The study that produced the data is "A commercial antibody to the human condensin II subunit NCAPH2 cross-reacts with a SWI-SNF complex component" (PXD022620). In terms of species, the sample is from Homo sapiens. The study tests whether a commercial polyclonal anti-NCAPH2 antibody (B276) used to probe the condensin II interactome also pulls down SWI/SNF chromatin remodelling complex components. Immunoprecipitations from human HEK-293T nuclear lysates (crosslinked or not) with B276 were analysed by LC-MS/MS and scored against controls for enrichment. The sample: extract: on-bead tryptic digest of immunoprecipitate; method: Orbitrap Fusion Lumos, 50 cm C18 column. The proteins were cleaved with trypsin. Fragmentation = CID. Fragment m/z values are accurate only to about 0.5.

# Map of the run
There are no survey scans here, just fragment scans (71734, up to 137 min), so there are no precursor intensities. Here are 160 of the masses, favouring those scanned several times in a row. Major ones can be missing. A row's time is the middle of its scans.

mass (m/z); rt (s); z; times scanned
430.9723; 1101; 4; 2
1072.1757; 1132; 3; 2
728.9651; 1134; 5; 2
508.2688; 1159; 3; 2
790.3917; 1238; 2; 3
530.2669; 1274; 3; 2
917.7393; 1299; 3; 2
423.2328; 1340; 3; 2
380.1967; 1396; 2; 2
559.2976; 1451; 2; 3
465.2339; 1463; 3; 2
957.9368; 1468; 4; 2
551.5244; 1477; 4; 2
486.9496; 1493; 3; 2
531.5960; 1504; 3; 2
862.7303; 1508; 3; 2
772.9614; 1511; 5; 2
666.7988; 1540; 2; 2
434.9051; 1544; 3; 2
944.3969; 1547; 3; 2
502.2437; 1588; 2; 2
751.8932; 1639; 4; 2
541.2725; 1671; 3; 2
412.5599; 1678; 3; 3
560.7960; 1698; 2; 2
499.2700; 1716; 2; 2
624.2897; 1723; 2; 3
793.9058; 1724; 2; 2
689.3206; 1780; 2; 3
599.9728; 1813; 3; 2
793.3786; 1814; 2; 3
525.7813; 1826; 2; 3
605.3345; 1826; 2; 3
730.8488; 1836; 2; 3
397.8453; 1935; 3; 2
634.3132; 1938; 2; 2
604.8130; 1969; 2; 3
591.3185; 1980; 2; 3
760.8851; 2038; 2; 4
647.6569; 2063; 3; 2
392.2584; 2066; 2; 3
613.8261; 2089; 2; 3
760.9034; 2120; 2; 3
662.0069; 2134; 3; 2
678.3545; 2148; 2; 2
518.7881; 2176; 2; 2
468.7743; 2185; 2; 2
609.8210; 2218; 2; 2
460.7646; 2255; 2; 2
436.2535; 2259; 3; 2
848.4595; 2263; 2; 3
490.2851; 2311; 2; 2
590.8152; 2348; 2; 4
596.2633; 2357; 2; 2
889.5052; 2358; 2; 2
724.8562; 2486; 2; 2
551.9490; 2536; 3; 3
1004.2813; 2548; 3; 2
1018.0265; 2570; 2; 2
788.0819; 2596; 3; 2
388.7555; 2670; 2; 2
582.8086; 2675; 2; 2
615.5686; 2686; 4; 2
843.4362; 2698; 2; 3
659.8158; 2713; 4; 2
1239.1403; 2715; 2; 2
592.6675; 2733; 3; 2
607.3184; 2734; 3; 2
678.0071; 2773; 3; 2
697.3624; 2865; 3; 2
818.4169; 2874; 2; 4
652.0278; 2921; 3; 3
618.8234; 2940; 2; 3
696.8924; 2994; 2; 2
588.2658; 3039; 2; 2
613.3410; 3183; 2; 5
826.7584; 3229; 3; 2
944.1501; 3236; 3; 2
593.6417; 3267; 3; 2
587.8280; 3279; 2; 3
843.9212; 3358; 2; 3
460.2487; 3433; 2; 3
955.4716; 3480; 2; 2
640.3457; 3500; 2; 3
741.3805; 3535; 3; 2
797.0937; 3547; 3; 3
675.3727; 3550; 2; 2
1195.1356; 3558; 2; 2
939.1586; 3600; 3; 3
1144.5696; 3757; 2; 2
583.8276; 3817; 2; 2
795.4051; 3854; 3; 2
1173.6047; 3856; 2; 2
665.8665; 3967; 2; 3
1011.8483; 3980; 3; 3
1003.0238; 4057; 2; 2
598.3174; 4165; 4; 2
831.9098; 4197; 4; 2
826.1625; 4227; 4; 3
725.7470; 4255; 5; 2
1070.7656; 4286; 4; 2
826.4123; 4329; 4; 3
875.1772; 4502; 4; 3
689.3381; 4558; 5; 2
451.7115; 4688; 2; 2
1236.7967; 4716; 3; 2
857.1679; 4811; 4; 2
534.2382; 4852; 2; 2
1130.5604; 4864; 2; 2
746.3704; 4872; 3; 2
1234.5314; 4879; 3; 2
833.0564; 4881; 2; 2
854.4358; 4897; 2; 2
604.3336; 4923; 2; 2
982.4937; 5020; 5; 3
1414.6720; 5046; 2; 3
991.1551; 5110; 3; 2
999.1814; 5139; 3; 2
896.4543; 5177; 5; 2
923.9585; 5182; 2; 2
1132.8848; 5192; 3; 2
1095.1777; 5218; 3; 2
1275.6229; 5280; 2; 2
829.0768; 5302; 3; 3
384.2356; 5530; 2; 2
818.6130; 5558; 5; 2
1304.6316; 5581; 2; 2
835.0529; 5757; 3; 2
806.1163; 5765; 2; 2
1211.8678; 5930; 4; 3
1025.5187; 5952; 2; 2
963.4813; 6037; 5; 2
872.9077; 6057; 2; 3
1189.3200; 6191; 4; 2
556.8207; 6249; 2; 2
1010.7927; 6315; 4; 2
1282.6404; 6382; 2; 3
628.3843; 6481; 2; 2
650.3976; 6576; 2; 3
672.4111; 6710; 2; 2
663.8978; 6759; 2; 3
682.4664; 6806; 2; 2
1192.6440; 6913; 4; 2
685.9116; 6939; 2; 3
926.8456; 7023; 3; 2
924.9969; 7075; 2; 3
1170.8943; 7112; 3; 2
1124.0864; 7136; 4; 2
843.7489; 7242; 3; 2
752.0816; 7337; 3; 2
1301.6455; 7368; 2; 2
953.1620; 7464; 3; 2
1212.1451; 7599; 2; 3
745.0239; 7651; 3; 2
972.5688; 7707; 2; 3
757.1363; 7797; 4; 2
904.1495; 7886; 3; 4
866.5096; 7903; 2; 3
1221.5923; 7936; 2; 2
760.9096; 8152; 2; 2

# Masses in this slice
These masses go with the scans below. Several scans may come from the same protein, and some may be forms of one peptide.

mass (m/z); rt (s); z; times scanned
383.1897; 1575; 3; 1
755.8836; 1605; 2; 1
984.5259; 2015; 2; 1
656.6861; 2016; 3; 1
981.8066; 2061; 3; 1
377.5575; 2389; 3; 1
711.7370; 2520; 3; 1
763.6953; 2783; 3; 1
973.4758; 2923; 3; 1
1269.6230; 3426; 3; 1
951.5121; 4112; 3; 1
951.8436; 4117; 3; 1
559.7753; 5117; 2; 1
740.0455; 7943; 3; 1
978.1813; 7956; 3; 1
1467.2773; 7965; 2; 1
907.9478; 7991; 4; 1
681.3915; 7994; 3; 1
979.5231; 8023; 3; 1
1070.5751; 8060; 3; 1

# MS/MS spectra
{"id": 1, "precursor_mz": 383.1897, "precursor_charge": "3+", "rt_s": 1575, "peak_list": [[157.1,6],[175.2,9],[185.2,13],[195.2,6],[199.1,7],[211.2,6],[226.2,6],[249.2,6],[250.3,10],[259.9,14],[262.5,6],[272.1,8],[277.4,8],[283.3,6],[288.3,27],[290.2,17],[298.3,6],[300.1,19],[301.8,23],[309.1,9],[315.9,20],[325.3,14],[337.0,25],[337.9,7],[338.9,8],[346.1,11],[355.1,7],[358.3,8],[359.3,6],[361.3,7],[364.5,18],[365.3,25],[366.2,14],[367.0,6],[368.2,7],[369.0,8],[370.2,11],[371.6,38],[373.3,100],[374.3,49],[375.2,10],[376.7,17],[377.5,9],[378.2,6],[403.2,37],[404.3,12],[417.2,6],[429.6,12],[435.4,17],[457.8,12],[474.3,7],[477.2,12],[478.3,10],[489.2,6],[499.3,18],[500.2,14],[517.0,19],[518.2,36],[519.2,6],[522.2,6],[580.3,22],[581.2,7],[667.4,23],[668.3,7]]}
Shortlist:
* DRLNMDLDR | 99%
From: Wings apart-like protein homolog (WAPL, Q7Z5K2)
Annotated peaks:
- y1-H2O, 157.1
- y1, 175.2
- b4(2+), 250.3
- y4(2+), 259.9
- b2, 272.1
- y2, 290.2
- b5(2+), 315.9
- y5(2+), 325.3
- b3-NH3, 368.2
- b6(2+), 373.3
- y3, 403.2
- y3 M+1, 404.3
- b7(2+) or y7-H2O(2+), 429.6
- b4, 499.3
- y8(2+), 517.0
- y4, 518.2
- y4 M+1, 519.2

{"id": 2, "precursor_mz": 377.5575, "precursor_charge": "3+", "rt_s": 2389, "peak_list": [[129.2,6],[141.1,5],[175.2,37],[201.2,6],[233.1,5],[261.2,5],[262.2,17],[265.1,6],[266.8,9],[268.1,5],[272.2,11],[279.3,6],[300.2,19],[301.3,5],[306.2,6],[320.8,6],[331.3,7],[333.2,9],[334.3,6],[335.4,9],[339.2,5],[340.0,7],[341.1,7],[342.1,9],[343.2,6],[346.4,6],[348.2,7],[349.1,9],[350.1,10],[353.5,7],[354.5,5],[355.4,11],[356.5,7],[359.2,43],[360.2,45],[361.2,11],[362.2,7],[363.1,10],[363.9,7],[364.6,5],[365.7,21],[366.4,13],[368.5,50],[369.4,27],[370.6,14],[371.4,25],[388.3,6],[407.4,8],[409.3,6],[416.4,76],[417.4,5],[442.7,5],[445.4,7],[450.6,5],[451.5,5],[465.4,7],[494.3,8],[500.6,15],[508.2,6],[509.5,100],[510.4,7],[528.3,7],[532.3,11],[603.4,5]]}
Shortlist:
* IWDLASGKLK | 99%
From: Pleiotropic regulator 1 (PLRG1, O43660)
Annotated peaks:
- y5(2+), 266.8
- a2, 272.2
- b2 or b5(2+), 300.2
- y7(2+), 359.2
- y3, 388.3
- y8(2+), 416.4
- y4, 445.4
- y9(2+), 509.5
- b4, 528.3
- y5, 532.3
- y6, 603.4

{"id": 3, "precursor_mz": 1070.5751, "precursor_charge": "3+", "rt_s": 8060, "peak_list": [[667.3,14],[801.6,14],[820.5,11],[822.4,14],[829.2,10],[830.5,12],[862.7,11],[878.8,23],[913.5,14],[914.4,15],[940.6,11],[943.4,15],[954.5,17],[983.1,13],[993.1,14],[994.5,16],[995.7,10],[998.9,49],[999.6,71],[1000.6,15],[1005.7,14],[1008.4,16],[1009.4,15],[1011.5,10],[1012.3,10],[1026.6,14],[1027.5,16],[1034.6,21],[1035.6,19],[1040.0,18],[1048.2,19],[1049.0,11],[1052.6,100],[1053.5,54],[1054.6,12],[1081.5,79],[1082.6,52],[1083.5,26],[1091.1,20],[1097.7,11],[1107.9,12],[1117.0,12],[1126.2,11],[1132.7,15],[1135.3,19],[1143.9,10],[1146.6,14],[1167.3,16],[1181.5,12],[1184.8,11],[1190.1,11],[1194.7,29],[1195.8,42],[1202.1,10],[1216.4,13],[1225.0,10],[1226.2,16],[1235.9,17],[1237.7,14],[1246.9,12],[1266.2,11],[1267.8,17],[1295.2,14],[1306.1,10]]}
Shortlist:
* AAQVALLYLQELAEELSTALPAPVSCPEGPK via the M+1 peak | 55%
From: General transcription factor 3C polypeptide 2 (GTF3C2, Q8WUA4), if the peptide is right
Annotated peaks:
- b7, 667.3
- b8, 830.5
- b16(2+), 878.8
- y9, 913.5
- y11, 1081.5
- y11 M+1, 1082.6
- y23(2+), 1190.1
- y12, 1194.7
- b24(2+), 1246.9

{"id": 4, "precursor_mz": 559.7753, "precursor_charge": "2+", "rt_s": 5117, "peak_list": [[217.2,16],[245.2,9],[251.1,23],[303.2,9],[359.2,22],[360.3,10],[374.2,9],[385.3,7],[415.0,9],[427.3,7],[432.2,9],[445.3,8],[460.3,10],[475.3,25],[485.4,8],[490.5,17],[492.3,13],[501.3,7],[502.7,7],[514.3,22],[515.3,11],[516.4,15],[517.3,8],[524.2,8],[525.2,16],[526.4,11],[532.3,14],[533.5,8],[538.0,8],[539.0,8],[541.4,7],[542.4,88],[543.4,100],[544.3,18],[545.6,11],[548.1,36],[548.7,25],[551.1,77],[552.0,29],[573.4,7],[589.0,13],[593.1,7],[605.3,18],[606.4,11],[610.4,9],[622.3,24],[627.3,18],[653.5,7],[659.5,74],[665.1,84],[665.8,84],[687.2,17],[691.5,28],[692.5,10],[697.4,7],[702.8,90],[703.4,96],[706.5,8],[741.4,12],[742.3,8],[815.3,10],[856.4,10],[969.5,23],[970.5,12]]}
Shortlist:
* ALEAELNDLM | 90%
From: RNA polymerase II subunit A C-terminal domain phosphatase (CTDP1, Q9Y5B0)
Annotated peaks:
- y2-H2O, 245.2
- b4, 385.3
- y4-NH3, 475.3
- y4, 492.3
- b5, 514.3
- parent-H2O(2+), 551.1
- y5, 605.3
- b6, 627.3
- b7, 741.4
- b8, 856.4
- b9, 969.5
- b9 M+1, 970.5

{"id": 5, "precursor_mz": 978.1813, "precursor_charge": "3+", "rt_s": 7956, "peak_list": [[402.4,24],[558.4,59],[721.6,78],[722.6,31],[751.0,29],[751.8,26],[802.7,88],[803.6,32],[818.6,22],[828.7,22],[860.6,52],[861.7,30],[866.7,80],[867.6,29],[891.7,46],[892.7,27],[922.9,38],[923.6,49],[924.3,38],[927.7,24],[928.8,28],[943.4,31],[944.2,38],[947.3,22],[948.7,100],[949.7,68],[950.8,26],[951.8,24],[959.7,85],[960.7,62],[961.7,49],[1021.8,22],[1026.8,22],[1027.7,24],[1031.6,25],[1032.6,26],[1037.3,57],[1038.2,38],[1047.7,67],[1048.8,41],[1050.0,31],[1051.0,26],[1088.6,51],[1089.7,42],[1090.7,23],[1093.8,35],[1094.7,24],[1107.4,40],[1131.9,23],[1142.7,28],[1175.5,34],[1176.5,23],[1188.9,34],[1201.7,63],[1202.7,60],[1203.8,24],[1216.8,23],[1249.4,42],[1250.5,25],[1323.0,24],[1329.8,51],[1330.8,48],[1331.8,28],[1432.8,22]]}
Shortlist:
* LMEPIYLVEIQCPEQVVGGIYGVLNR | 90%
From: Elongation factor 2 (EEF2, P13639)
Annotated peaks:
- y3, 402.4
- y5, 558.4
- y6, 721.6
- y6 M+1, 722.6
- y14(2+), 751.0
- y15(2+), 802.7
- b7, 860.6
- b7 M+1, 861.7
- y16(2+), 866.7
- y8, 891.7
- y8 M+1, 892.7
- y17(2+), 922.9
- y9, 948.7
- y9 M+1, 949.7
- b8, 959.7
- b8 M+1, 960.7
- b18(2+), 1021.8
- y19(2+), 1037.3
- y10, 1047.7
- y10 M+1, 1048.8
- b9, 1088.6
- b9 M+1, 1089.7
- y20(2+), 1093.8
- y21(2+), 1175.5
- b10, 1201.7
- b10 M+1, 1202.7
- b22(2+), 1216.8
- b24(2+), 1323.0
- b11, 1329.8
- b11 M+1, 1330.8
- b12, 1432.8

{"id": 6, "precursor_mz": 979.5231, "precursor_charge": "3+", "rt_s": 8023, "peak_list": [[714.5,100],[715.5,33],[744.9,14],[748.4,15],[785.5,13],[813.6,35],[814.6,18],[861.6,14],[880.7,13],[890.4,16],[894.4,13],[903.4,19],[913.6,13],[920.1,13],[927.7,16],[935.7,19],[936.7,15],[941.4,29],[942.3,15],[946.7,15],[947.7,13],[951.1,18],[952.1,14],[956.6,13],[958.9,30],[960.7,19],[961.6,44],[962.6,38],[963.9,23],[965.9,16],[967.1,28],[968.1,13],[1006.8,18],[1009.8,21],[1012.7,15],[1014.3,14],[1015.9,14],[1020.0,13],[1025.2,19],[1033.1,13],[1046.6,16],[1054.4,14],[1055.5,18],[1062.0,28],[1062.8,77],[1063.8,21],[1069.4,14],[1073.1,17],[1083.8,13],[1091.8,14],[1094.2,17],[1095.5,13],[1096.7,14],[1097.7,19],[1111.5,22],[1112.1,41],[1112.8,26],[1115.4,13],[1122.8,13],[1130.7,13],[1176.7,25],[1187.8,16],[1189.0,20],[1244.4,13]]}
Shortlist:
* YWVLPYLAGIFVEGTEGNLVPEEVIK via the M+1 peak | 75%
From: Bromodomain adjacent to zinc finger domain protein 2A (BAZ2A, Q9UIF9), if the peptide is right
Annotated peaks:
- y6, 714.5
- y6 M+1, 715.5
- y7, 813.6
- y7 M+1, 814.6
- y16(2+), 880.7
- b16(2+), 920.1
- b7, 935.7
- y18(2+), 965.9
- y10, 1097.7
- b10, 1176.7
- y22(2+), 1187.8
- y23(2+), 1244.4

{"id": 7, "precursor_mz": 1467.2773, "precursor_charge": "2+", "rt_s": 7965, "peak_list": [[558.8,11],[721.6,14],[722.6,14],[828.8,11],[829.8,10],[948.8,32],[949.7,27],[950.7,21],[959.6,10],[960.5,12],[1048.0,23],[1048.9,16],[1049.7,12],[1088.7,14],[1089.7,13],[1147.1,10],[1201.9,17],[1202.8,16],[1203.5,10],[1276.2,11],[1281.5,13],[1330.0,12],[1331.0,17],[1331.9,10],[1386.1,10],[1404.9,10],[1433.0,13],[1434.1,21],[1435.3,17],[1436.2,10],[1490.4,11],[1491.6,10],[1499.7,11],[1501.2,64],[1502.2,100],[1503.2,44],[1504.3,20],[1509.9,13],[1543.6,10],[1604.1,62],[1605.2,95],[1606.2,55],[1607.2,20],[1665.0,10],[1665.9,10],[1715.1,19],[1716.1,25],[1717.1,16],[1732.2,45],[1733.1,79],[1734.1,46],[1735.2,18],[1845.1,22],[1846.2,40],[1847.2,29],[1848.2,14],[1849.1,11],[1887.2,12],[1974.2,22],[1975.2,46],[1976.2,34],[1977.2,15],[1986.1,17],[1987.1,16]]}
Relative to scan 5, this peptide measures about 1.02 Da heavier. The peaks in common include scan 5's b9, b10, b11, b12, y5, y6, y9 and y10.
Shortlist:
* LMEPIYLVEIQCPEQ[+0.9840]VVGGIYGVLNR | 60%
* LMEPIYLVEIQCPEQVVGGIYGVLNR via the M+1 peak | 25%
* LMEPIYLVEIQ[+0.9840]CPEQVVGGIYGVLNR | 5%
A deamidated peptide is hard to tell from a heavier isotope of the unmodified one.
From: Elongation factor 2 (EEF2, P13639)
Annotated peaks, taking the likeliest candidate:
- y5, 558.8
- y6, 721.6
- y9, 948.8
- b8, 959.6
- y10, 1048.0
- y10 M+1, 1048.9
- b9, 1088.7
- y11, 1147.1
- b10, 1201.9
- b10 M+1, 1202.8
- b11, 1330.0
- y13, 1404.9
- b12, 1433.0
- y14, 1502.2
- y14 M+1, 1503.2
- y15, 1605.2
- y15 M+1, 1606.2
- y16-H2O, 1715.1
- y16-NH3, 1716.1
- y16-NH3 M+1, 1717.1
- y16, 1733.1
- y16 M+1, 1734.1
- y17, 1846.2
- y17 M+1, 1847.2
- b16, 1887.2
- y18, 1975.2
- y18 M+1, 1976.2
- b17, 1986.1
- b17 M+1, 1987.1

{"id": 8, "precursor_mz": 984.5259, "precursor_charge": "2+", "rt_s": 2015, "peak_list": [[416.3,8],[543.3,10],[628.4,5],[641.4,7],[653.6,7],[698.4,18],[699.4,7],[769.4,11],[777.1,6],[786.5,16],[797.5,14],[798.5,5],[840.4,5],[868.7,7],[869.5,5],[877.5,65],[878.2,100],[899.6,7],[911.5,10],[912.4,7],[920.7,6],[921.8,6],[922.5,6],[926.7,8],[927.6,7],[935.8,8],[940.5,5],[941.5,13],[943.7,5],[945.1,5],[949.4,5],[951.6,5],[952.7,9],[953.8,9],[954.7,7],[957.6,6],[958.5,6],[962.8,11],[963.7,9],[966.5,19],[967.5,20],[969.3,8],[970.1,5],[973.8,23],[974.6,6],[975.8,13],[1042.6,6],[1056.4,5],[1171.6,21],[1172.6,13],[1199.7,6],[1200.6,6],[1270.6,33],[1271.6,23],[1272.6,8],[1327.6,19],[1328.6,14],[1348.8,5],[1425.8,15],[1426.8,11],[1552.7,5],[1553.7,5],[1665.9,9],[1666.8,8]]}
Shortlist:
* VDATRPEATTEVGPQIGVK | 99%
From: Msx2-interacting protein (SPEN, Q96T58)
Annotated peaks:
- y4, 416.3
- b5, 543.3
- y6, 641.4
- y7, 698.4
- y7 M+1, 699.4
- b7, 769.4
- y8, 797.5
- y8 M+1, 798.5
- b8, 840.4
- y17(2+), 877.5
- b18(2+), 911.5
- y9, 926.7
- b9, 941.5
- parent-H2O(2+), 975.8
- b10, 1042.6
- b11, 1171.6
- b11 M+1, 1172.6
- y12, 1199.7
- y12 M+1, 1200.6
- b12, 1270.6
- b12 M+1, 1271.6
- b13, 1327.6
- b13 M+1, 1328.6
- y14, 1425.8
- y14 M+1, 1426.8
- b15, 1552.7
- b15 M+1, 1553.7
- b16, 1665.9
- b16 M+1, 1666.8

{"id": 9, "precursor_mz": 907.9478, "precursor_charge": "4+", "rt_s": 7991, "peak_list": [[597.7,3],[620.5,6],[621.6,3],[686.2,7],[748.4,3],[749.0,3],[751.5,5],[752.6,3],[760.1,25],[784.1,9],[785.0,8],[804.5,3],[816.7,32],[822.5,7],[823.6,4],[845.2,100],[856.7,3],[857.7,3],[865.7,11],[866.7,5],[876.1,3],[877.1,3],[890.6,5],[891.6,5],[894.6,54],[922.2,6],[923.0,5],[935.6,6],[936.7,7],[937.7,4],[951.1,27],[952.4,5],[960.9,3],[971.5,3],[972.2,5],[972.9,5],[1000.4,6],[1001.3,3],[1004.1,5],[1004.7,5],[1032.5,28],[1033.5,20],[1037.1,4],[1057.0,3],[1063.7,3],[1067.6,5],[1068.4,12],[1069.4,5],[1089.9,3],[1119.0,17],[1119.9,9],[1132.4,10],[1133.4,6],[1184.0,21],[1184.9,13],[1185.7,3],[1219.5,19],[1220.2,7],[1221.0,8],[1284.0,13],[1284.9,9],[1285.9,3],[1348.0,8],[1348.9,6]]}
Shortlist:
* FQSSAVMALQEACEAYLVGLFEDTNLCAIHAKR | 90%
From: Histone H3.1 (H3C1, P68431)
Annotated peaks:
- b16(2+), 865.7
- b9, 935.6
- y18(2+), 1032.5
- y19(2+), 1067.6
- y20(2+), 1132.4
- y21(2+), 1184.0
- y22(2+), 1219.5
- y23(2+), 1284.0
- y24(2+), 1348.0

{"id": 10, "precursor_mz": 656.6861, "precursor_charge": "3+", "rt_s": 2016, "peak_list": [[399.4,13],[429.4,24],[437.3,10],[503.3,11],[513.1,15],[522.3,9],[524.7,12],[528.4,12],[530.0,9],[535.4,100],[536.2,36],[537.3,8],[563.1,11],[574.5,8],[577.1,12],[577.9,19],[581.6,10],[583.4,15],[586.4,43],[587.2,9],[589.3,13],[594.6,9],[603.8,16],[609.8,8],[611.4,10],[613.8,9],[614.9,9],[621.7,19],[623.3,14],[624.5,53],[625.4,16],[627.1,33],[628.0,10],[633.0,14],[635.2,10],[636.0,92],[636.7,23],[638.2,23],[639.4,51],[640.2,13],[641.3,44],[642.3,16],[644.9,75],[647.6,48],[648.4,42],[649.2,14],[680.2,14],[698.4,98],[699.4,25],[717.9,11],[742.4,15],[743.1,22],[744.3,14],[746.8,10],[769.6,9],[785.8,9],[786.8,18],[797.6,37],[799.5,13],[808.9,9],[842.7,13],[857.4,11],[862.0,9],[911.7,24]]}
The same neutral mass as scan 8, at another charge and at about the same time. Recurring here: scan 8's y6, y7 and y8.
Shortlist:
* VDATRPEATTEVGPQIGVK | 90%
From: Msx2-interacting protein (SPEN, Q96T58)
Annotated peaks:
- b11(2+), 586.4
- b6-NH3 or y6-H2O, 623.3
- b12(2+), 636.0
- y6, 641.3
- y6 M+1, 642.3
- y7, 698.4
- y7 M+1, 699.4
- y8, 797.6
- b17(2+), 862.0

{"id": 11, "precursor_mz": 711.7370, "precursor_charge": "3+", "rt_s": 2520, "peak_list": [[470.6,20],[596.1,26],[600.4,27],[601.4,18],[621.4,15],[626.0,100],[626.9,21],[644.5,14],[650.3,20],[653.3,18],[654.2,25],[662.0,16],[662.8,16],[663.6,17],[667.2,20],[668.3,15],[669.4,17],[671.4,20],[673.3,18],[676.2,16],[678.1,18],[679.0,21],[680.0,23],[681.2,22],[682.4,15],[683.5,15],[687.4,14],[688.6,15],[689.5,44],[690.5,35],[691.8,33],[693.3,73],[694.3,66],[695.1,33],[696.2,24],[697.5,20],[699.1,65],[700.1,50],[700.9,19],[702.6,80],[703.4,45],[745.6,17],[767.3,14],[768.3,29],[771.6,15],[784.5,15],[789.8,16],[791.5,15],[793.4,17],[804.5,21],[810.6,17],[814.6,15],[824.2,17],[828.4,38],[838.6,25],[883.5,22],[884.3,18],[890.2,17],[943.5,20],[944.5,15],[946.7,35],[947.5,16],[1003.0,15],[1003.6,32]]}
Shortlist:
* KLLSKEPSPPIDEVINTPR | 99%
From: Importin subunit alpha-7 (KPNA6, O60684)
Annotated peaks:
- b11(2+), 596.1
- y5, 600.4
- y11(2+), 626.0
- b12(2+), 653.3
- y12(2+), 669.4
- y6 or b6, 699.1
- b15(2+), 824.2
- y7, 828.4
- b8, 883.5
- y16(2+), 890.2
- y8, 943.5
- y8 M+1, 944.5
- y17(2+), 946.7
- y18(2+), 1003.0

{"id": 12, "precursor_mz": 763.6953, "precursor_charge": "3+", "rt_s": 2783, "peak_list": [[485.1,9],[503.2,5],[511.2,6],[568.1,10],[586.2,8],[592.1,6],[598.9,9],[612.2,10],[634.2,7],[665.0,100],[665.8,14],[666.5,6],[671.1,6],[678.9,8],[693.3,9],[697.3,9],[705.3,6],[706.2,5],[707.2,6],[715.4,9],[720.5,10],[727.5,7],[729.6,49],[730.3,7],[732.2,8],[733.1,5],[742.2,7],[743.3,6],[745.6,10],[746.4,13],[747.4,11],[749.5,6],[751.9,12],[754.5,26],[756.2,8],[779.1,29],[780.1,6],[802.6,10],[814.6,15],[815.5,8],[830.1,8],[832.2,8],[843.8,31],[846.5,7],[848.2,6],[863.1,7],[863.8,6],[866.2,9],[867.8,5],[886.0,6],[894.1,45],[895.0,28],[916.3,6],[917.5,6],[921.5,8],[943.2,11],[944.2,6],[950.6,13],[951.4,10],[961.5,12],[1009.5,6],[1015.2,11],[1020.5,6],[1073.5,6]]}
Shortlist:
* EMEITEVEPPGRLDSSTQDR | 99%
From: Bromodomain-containing protein 7 (BRD7, Q9NPI1)
Annotated peaks:
- b4-H2O, 485.1
- b4, 503.2
- y10(2+), 568.1
- b5-H2O, 586.2
- y12(2+), 665.0
- y6, 693.3
- y13(2+), 729.6
- y14(2+), 779.1
- y15(2+), 843.8
- y16(2+), 894.1
- y8, 921.5
- y17(2+), 950.6
- b8, 961.5
- y18(2+), 1015.2

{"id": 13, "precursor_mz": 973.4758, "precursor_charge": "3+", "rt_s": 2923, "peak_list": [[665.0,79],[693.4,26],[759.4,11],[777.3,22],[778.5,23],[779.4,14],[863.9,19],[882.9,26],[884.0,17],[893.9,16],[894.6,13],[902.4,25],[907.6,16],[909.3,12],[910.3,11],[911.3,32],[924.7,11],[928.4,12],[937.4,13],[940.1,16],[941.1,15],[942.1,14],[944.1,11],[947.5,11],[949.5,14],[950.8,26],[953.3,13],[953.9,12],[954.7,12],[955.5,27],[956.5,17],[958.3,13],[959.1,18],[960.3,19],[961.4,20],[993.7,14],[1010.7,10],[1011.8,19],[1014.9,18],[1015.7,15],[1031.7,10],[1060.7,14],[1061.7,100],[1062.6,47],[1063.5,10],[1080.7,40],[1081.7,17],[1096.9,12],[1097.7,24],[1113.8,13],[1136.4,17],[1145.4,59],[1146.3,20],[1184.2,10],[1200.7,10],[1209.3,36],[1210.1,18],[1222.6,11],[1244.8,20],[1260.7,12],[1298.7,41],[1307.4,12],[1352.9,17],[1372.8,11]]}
Against scan 12, the neutral mass is about 629.34 Da heavier. The peaks in common include scan 12's y6, y12(2+), y16(2+), y17(2+) and y18(2+).
Shortlist:
* TLDTAKEMEITEVEPPGRLDSSTQDR | 99%
From: Bromodomain-containing protein 7 (BRD7, Q9NPI1)
Annotated peaks:
- y12(2+), 665.0
- y6, 693.4
- b7, 759.4
- y16(2+), 893.9
- y17(2+), 950.8
- y18(2+), 1014.9
- y19(2+), 1080.7
- b20(2+), 1113.8
- y20(2+), 1145.4
- y21(2+), 1209.3
- y22(2+), 1244.8
- y24(2+), 1352.9
- b25(2+), 1372.8

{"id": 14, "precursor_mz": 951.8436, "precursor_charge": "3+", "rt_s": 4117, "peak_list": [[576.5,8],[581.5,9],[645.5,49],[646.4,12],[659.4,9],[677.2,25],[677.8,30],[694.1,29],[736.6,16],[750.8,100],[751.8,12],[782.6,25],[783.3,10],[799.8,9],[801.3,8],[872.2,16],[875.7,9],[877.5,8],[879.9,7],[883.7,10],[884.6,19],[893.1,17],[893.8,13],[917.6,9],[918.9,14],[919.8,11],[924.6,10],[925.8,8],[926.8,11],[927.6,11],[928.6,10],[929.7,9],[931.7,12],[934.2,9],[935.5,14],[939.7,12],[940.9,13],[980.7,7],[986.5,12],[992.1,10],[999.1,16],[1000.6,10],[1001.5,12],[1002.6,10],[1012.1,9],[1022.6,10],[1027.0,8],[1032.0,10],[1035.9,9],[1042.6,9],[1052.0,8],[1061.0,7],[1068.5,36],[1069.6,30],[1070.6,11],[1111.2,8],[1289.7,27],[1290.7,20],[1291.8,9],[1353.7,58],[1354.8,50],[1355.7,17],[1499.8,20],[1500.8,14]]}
Shortlist:
* TGHILHPEYLQPLPSTPVSPIELDAK via the M+1 peak | 60%
* TGHILHPEYLQ(deam)PLPSTPVSPIELDAK | 25%
A deamidated peptide is hard to tell from a heavier isotope of the unmodified one.
From: Zinc finger protein 503 (ZNF503, Q96F45)
Annotated peaks, taking the likeliest candidate:
- b10(2+), 581.5
- b11(2+), 645.5
- b6, 659.4
- y13(2+), 677.8
- b12(2+), 694.1
- b13(2+), 750.8
- y15(2+), 782.6
- b16(2+), 893.1
- y10, 1068.5
- y10 M+1, 1069.6
- b11, 1289.7
- b11 M+1, 1290.7
- y13 or b25(2+), 1353.7
- b13, 1499.8
- b13 M+1, 1500.8

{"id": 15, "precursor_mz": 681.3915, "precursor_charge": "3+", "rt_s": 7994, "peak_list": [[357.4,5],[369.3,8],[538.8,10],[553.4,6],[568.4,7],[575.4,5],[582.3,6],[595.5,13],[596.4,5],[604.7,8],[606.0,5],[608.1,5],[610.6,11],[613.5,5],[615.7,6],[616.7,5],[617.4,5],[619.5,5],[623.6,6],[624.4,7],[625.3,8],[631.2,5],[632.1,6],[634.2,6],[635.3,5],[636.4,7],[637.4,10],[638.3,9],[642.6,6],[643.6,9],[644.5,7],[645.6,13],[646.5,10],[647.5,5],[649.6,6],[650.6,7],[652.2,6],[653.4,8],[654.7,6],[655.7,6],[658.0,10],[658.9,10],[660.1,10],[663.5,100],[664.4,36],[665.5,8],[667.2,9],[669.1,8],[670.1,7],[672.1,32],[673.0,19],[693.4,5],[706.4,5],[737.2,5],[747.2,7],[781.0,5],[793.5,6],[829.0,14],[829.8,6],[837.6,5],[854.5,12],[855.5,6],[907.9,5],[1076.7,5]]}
Shortlist: unknown

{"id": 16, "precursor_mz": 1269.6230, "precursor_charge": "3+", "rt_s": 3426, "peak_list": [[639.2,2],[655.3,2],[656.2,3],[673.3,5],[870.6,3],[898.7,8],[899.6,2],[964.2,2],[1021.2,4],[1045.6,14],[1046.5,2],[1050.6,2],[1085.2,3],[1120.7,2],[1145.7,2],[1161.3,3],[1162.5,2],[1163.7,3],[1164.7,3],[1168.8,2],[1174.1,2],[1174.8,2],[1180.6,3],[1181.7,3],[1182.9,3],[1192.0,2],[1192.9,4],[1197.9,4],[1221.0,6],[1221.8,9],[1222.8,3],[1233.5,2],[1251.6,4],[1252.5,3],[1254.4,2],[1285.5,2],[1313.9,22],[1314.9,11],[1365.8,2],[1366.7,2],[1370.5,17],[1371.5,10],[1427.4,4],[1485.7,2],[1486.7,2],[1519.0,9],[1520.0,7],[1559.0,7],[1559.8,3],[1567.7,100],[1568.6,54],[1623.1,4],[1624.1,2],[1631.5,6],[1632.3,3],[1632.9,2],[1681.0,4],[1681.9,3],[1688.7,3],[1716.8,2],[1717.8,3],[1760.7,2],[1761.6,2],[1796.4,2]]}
Shortlist:
* SQASGNQPPSILGQGGSAQNMGPRPGAPSQGLFGQPSSR via the M+1 peak | 35%
* SQASGNQPPSILGQGGSAQNMGPRPGAPSQGLFGQ(deam)PSSR | 20%
* SQASGNQPPSILGQGGSAQNMGPRPGAPSQ(deam)GLFGQPSSR | 20%
* SQASGNQPPSILGQGGSAQN(deam)MGPRPGAPSQGLFGQPSSR | 5%
From: Nuclear receptor coactivator 5 (NCOA5, Q9HCD5), if the peptide is right
Annotated peaks, taking the likeliest candidate:
- b7-NH3, 656.2
- b7, 673.3
- y19(2+), 964.2
- y20(2+), 1021.2
- y32(3+), 1045.6
- y21(2+), 1085.2
- y22(2+), 1120.7
- b24(2+), 1161.3
- b12, 1180.6
- b12 M+1, 1181.7
- y24(2+), 1192.9
- y25(2+), 1221.0
- y27(2+), 1313.9
- y28(2+), 1370.5
- y15, 1485.7
- y31(2+), 1519.0
- y32(2+), 1567.7
- y33(2+), 1631.5
- b35(2+), 1681.0
- y35(2+), 1716.8
- y36(2+), 1760.7

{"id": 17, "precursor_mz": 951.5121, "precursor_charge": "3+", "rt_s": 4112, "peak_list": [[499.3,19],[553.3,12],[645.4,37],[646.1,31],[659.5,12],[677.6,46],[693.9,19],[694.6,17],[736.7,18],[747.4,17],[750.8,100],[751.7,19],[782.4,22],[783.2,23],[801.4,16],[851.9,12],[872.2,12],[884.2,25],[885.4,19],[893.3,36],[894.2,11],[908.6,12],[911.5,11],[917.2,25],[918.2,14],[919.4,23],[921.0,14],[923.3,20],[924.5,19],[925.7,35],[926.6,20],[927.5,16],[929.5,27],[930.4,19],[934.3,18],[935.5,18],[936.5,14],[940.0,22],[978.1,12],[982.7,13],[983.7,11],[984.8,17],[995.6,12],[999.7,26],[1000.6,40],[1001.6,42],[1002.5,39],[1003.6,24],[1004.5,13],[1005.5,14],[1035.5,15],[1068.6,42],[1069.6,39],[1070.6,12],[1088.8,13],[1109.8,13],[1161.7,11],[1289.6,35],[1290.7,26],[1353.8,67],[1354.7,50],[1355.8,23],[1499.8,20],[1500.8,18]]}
Shortlist:
* TGHILHPEYLQPLPSTPVSPIELDAK | 90%
From: Zinc finger protein 503 (ZNF503, Q96F45)
Annotated peaks:
- b11(2+), 645.4
- b6, 659.5
- y13(2+), 677.6
- b12(2+), 693.9
- b13(2+), 750.8
- y15(2+), 782.4
- b16(2+), 893.3
- y18(2+), 984.8
- y10, 1068.6
- b10, 1161.7
- b11, 1289.6
- b11 M+1, 1290.7
- y13 or b25(2+), 1353.8
- b13, 1499.8
- b13 M+1, 1500.8

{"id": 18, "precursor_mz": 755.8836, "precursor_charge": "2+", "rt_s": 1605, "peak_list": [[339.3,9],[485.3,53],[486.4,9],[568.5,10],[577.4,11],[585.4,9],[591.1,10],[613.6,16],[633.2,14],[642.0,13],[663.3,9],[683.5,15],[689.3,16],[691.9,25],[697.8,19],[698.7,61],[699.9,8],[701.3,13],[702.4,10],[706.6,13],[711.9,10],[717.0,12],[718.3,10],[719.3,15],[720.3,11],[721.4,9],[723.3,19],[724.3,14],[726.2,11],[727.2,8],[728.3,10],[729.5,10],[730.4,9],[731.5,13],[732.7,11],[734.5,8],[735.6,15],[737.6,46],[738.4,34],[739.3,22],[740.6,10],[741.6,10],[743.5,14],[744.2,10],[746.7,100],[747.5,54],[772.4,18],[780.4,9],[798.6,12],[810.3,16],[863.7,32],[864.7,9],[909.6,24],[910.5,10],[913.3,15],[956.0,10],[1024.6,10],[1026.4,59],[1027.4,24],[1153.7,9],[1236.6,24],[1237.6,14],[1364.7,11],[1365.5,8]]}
Shortlist:
* DLEEDHACIPIKK | 90%
From: Elongation factor 2 (EEF2, P13639)
Annotated peaks:
- y4, 485.3
- y4 M+1, 486.4
- y10(2+), 577.4
- y11(2+), 642.0
- y12(2+), 698.7
- y6, 701.3
- parent-H2O(2+), 746.7
- y7, 772.4
- b7, 810.3
- y8, 909.6
- y8 M+1, 910.5
- b8, 913.3
- y9, 1024.6
- b9, 1026.4
- b9 M+1, 1027.4
- y10, 1153.7
- b11, 1236.6
- b11 M+1, 1237.6
- b12, 1364.7
- b12 M+1, 1365.5

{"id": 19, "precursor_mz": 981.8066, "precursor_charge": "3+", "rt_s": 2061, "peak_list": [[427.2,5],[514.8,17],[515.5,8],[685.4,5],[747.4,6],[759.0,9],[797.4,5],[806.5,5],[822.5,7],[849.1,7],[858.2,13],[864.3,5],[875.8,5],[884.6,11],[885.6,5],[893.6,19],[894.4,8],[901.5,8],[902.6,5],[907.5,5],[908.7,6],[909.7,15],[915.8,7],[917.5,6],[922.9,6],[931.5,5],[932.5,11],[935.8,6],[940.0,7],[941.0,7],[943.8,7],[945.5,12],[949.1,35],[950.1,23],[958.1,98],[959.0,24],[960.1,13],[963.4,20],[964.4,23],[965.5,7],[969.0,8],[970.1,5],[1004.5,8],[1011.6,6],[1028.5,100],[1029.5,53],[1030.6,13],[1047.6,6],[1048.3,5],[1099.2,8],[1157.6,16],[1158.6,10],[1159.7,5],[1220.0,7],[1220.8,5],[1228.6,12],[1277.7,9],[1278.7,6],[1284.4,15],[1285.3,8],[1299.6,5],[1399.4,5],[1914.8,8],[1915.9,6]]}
Shortlist:
* IRLEDGQTADGQTEEAAEPGEQLQTQK via the M+1 peak | 90%
Annotated peaks:
- y9(2+), 514.8
- b15(2+), 822.5
- b16(2+), 858.2
- b17-H2O(2+), 884.6
- b17(2+), 893.6
- y17(2+), 922.9
- y8, 931.5
- y26(3+), 943.8
- b18-H2O(2+), 949.1
- b18(2+), 958.1
- y9, 1028.5
- y9 M+1, 1029.5
- y10, 1157.6
- b23(2+), 1220.0
- y11, 1228.6
- b24(2+), 1284.4
- y12, 1299.6
- b18, 1914.8
- b18 M+1, 1915.9

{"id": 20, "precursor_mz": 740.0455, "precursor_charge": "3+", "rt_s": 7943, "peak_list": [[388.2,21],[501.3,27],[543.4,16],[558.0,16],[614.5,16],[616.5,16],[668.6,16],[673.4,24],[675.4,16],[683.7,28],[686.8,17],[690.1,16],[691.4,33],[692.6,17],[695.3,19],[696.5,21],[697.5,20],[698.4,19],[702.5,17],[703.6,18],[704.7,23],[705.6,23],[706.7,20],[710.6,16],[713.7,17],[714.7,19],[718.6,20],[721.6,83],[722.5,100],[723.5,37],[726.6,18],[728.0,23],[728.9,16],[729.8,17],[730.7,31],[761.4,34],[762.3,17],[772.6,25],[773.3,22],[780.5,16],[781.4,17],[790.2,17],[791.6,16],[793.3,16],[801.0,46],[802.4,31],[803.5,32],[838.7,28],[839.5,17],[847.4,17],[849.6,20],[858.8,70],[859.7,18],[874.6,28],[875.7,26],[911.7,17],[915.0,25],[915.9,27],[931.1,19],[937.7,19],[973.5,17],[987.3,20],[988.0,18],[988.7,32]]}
Shortlist:
* DQPANPTEEYAQLFAALIAR | 60%
From: Mediator of RNA polymerase II transcription subunit 21 (MED21, Q13503), if the peptide is right
Annotated peaks:
- y5, 543.4
- y6, 614.5
- y12(2+), 683.7
- y7, 761.4
- y7 M+1, 762.3
- y8, 874.6
- y18(2+), 988.0

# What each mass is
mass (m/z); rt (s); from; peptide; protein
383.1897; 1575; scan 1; DRLNMDLDR; WAPL
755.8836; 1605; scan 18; DLEEDHACIPIKK; EEF2
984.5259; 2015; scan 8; VDATRPEATTEVGPQIGVK; SPEN
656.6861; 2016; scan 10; VDATRPEATTEVGPQIGVK; SPEN
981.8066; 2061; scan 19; IRLEDGQTADGQTEEAAEPGEQLQTQK via the M+1 peak; -
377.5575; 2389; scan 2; IWDLASGKLK; PLRG1
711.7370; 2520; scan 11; KLLSKEPSPPIDEVINTPR; KPNA6
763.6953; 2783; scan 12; EMEITEVEPPGRLDSSTQDR; BRD7
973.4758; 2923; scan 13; TLDTAKEMEITEVEPPGRLDSSTQDR; BRD7
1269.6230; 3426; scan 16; SQASGNQPPSILGQGGSAQNMGPRPGAPSQGLFGQPSSR via the M+1 peak (only a guess); NCOA5, if the peptide is right
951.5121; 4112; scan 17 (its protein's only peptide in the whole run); TGHILHPEYLQPLPSTPVSPIELDAK; ZNF503 (rests on one peptide)
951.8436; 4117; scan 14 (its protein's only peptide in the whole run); TGHILHPEYLQPLPSTPVSPIELDAK via the M+1 peak (uncertain); ZNF503 (rests on one peptide)
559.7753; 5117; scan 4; ALEAELNDLM; CTDP1
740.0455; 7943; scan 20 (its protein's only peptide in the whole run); DQPANPTEEYAQLFAALIAR (uncertain); MED21, if the peptide is right (rests on one peptide)
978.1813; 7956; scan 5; LMEPIYLVEIQCPEQVVGGIYGVLNR; EEF2
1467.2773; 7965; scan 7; LMEPIYLVEIQCPEQ[+0.9840]VVGGIYGVLNR (uncertain); EEF2
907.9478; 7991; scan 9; FQSSAVMALQEACEAYLVGLFEDTNLCAIHAKR; H3C1
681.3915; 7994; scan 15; unknown; -
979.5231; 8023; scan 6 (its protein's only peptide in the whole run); YWVLPYLAGIFVEGTEGNLVPEEVIK via the M+1 peak (uncertain); BAZ2A, if the peptide is right (rests on one peptide)
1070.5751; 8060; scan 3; AAQVALLYLQELAEELSTALPAPVSCPEGPK via the M+1 peak (uncertain); GTF3C2, if the peptide is right

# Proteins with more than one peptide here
- Scans 5, 7 and 18: 2 peptides of Elongation factor 2 (EEF2, P13639). These scans cover residues 560-572 and 740-765 of its 858 residues.
- Scans 12 and 13: 2 peptides of Bromodomain-containing protein 7 (BRD7, Q9NPI1). These scans cover residues 492-517 of its 651 residues.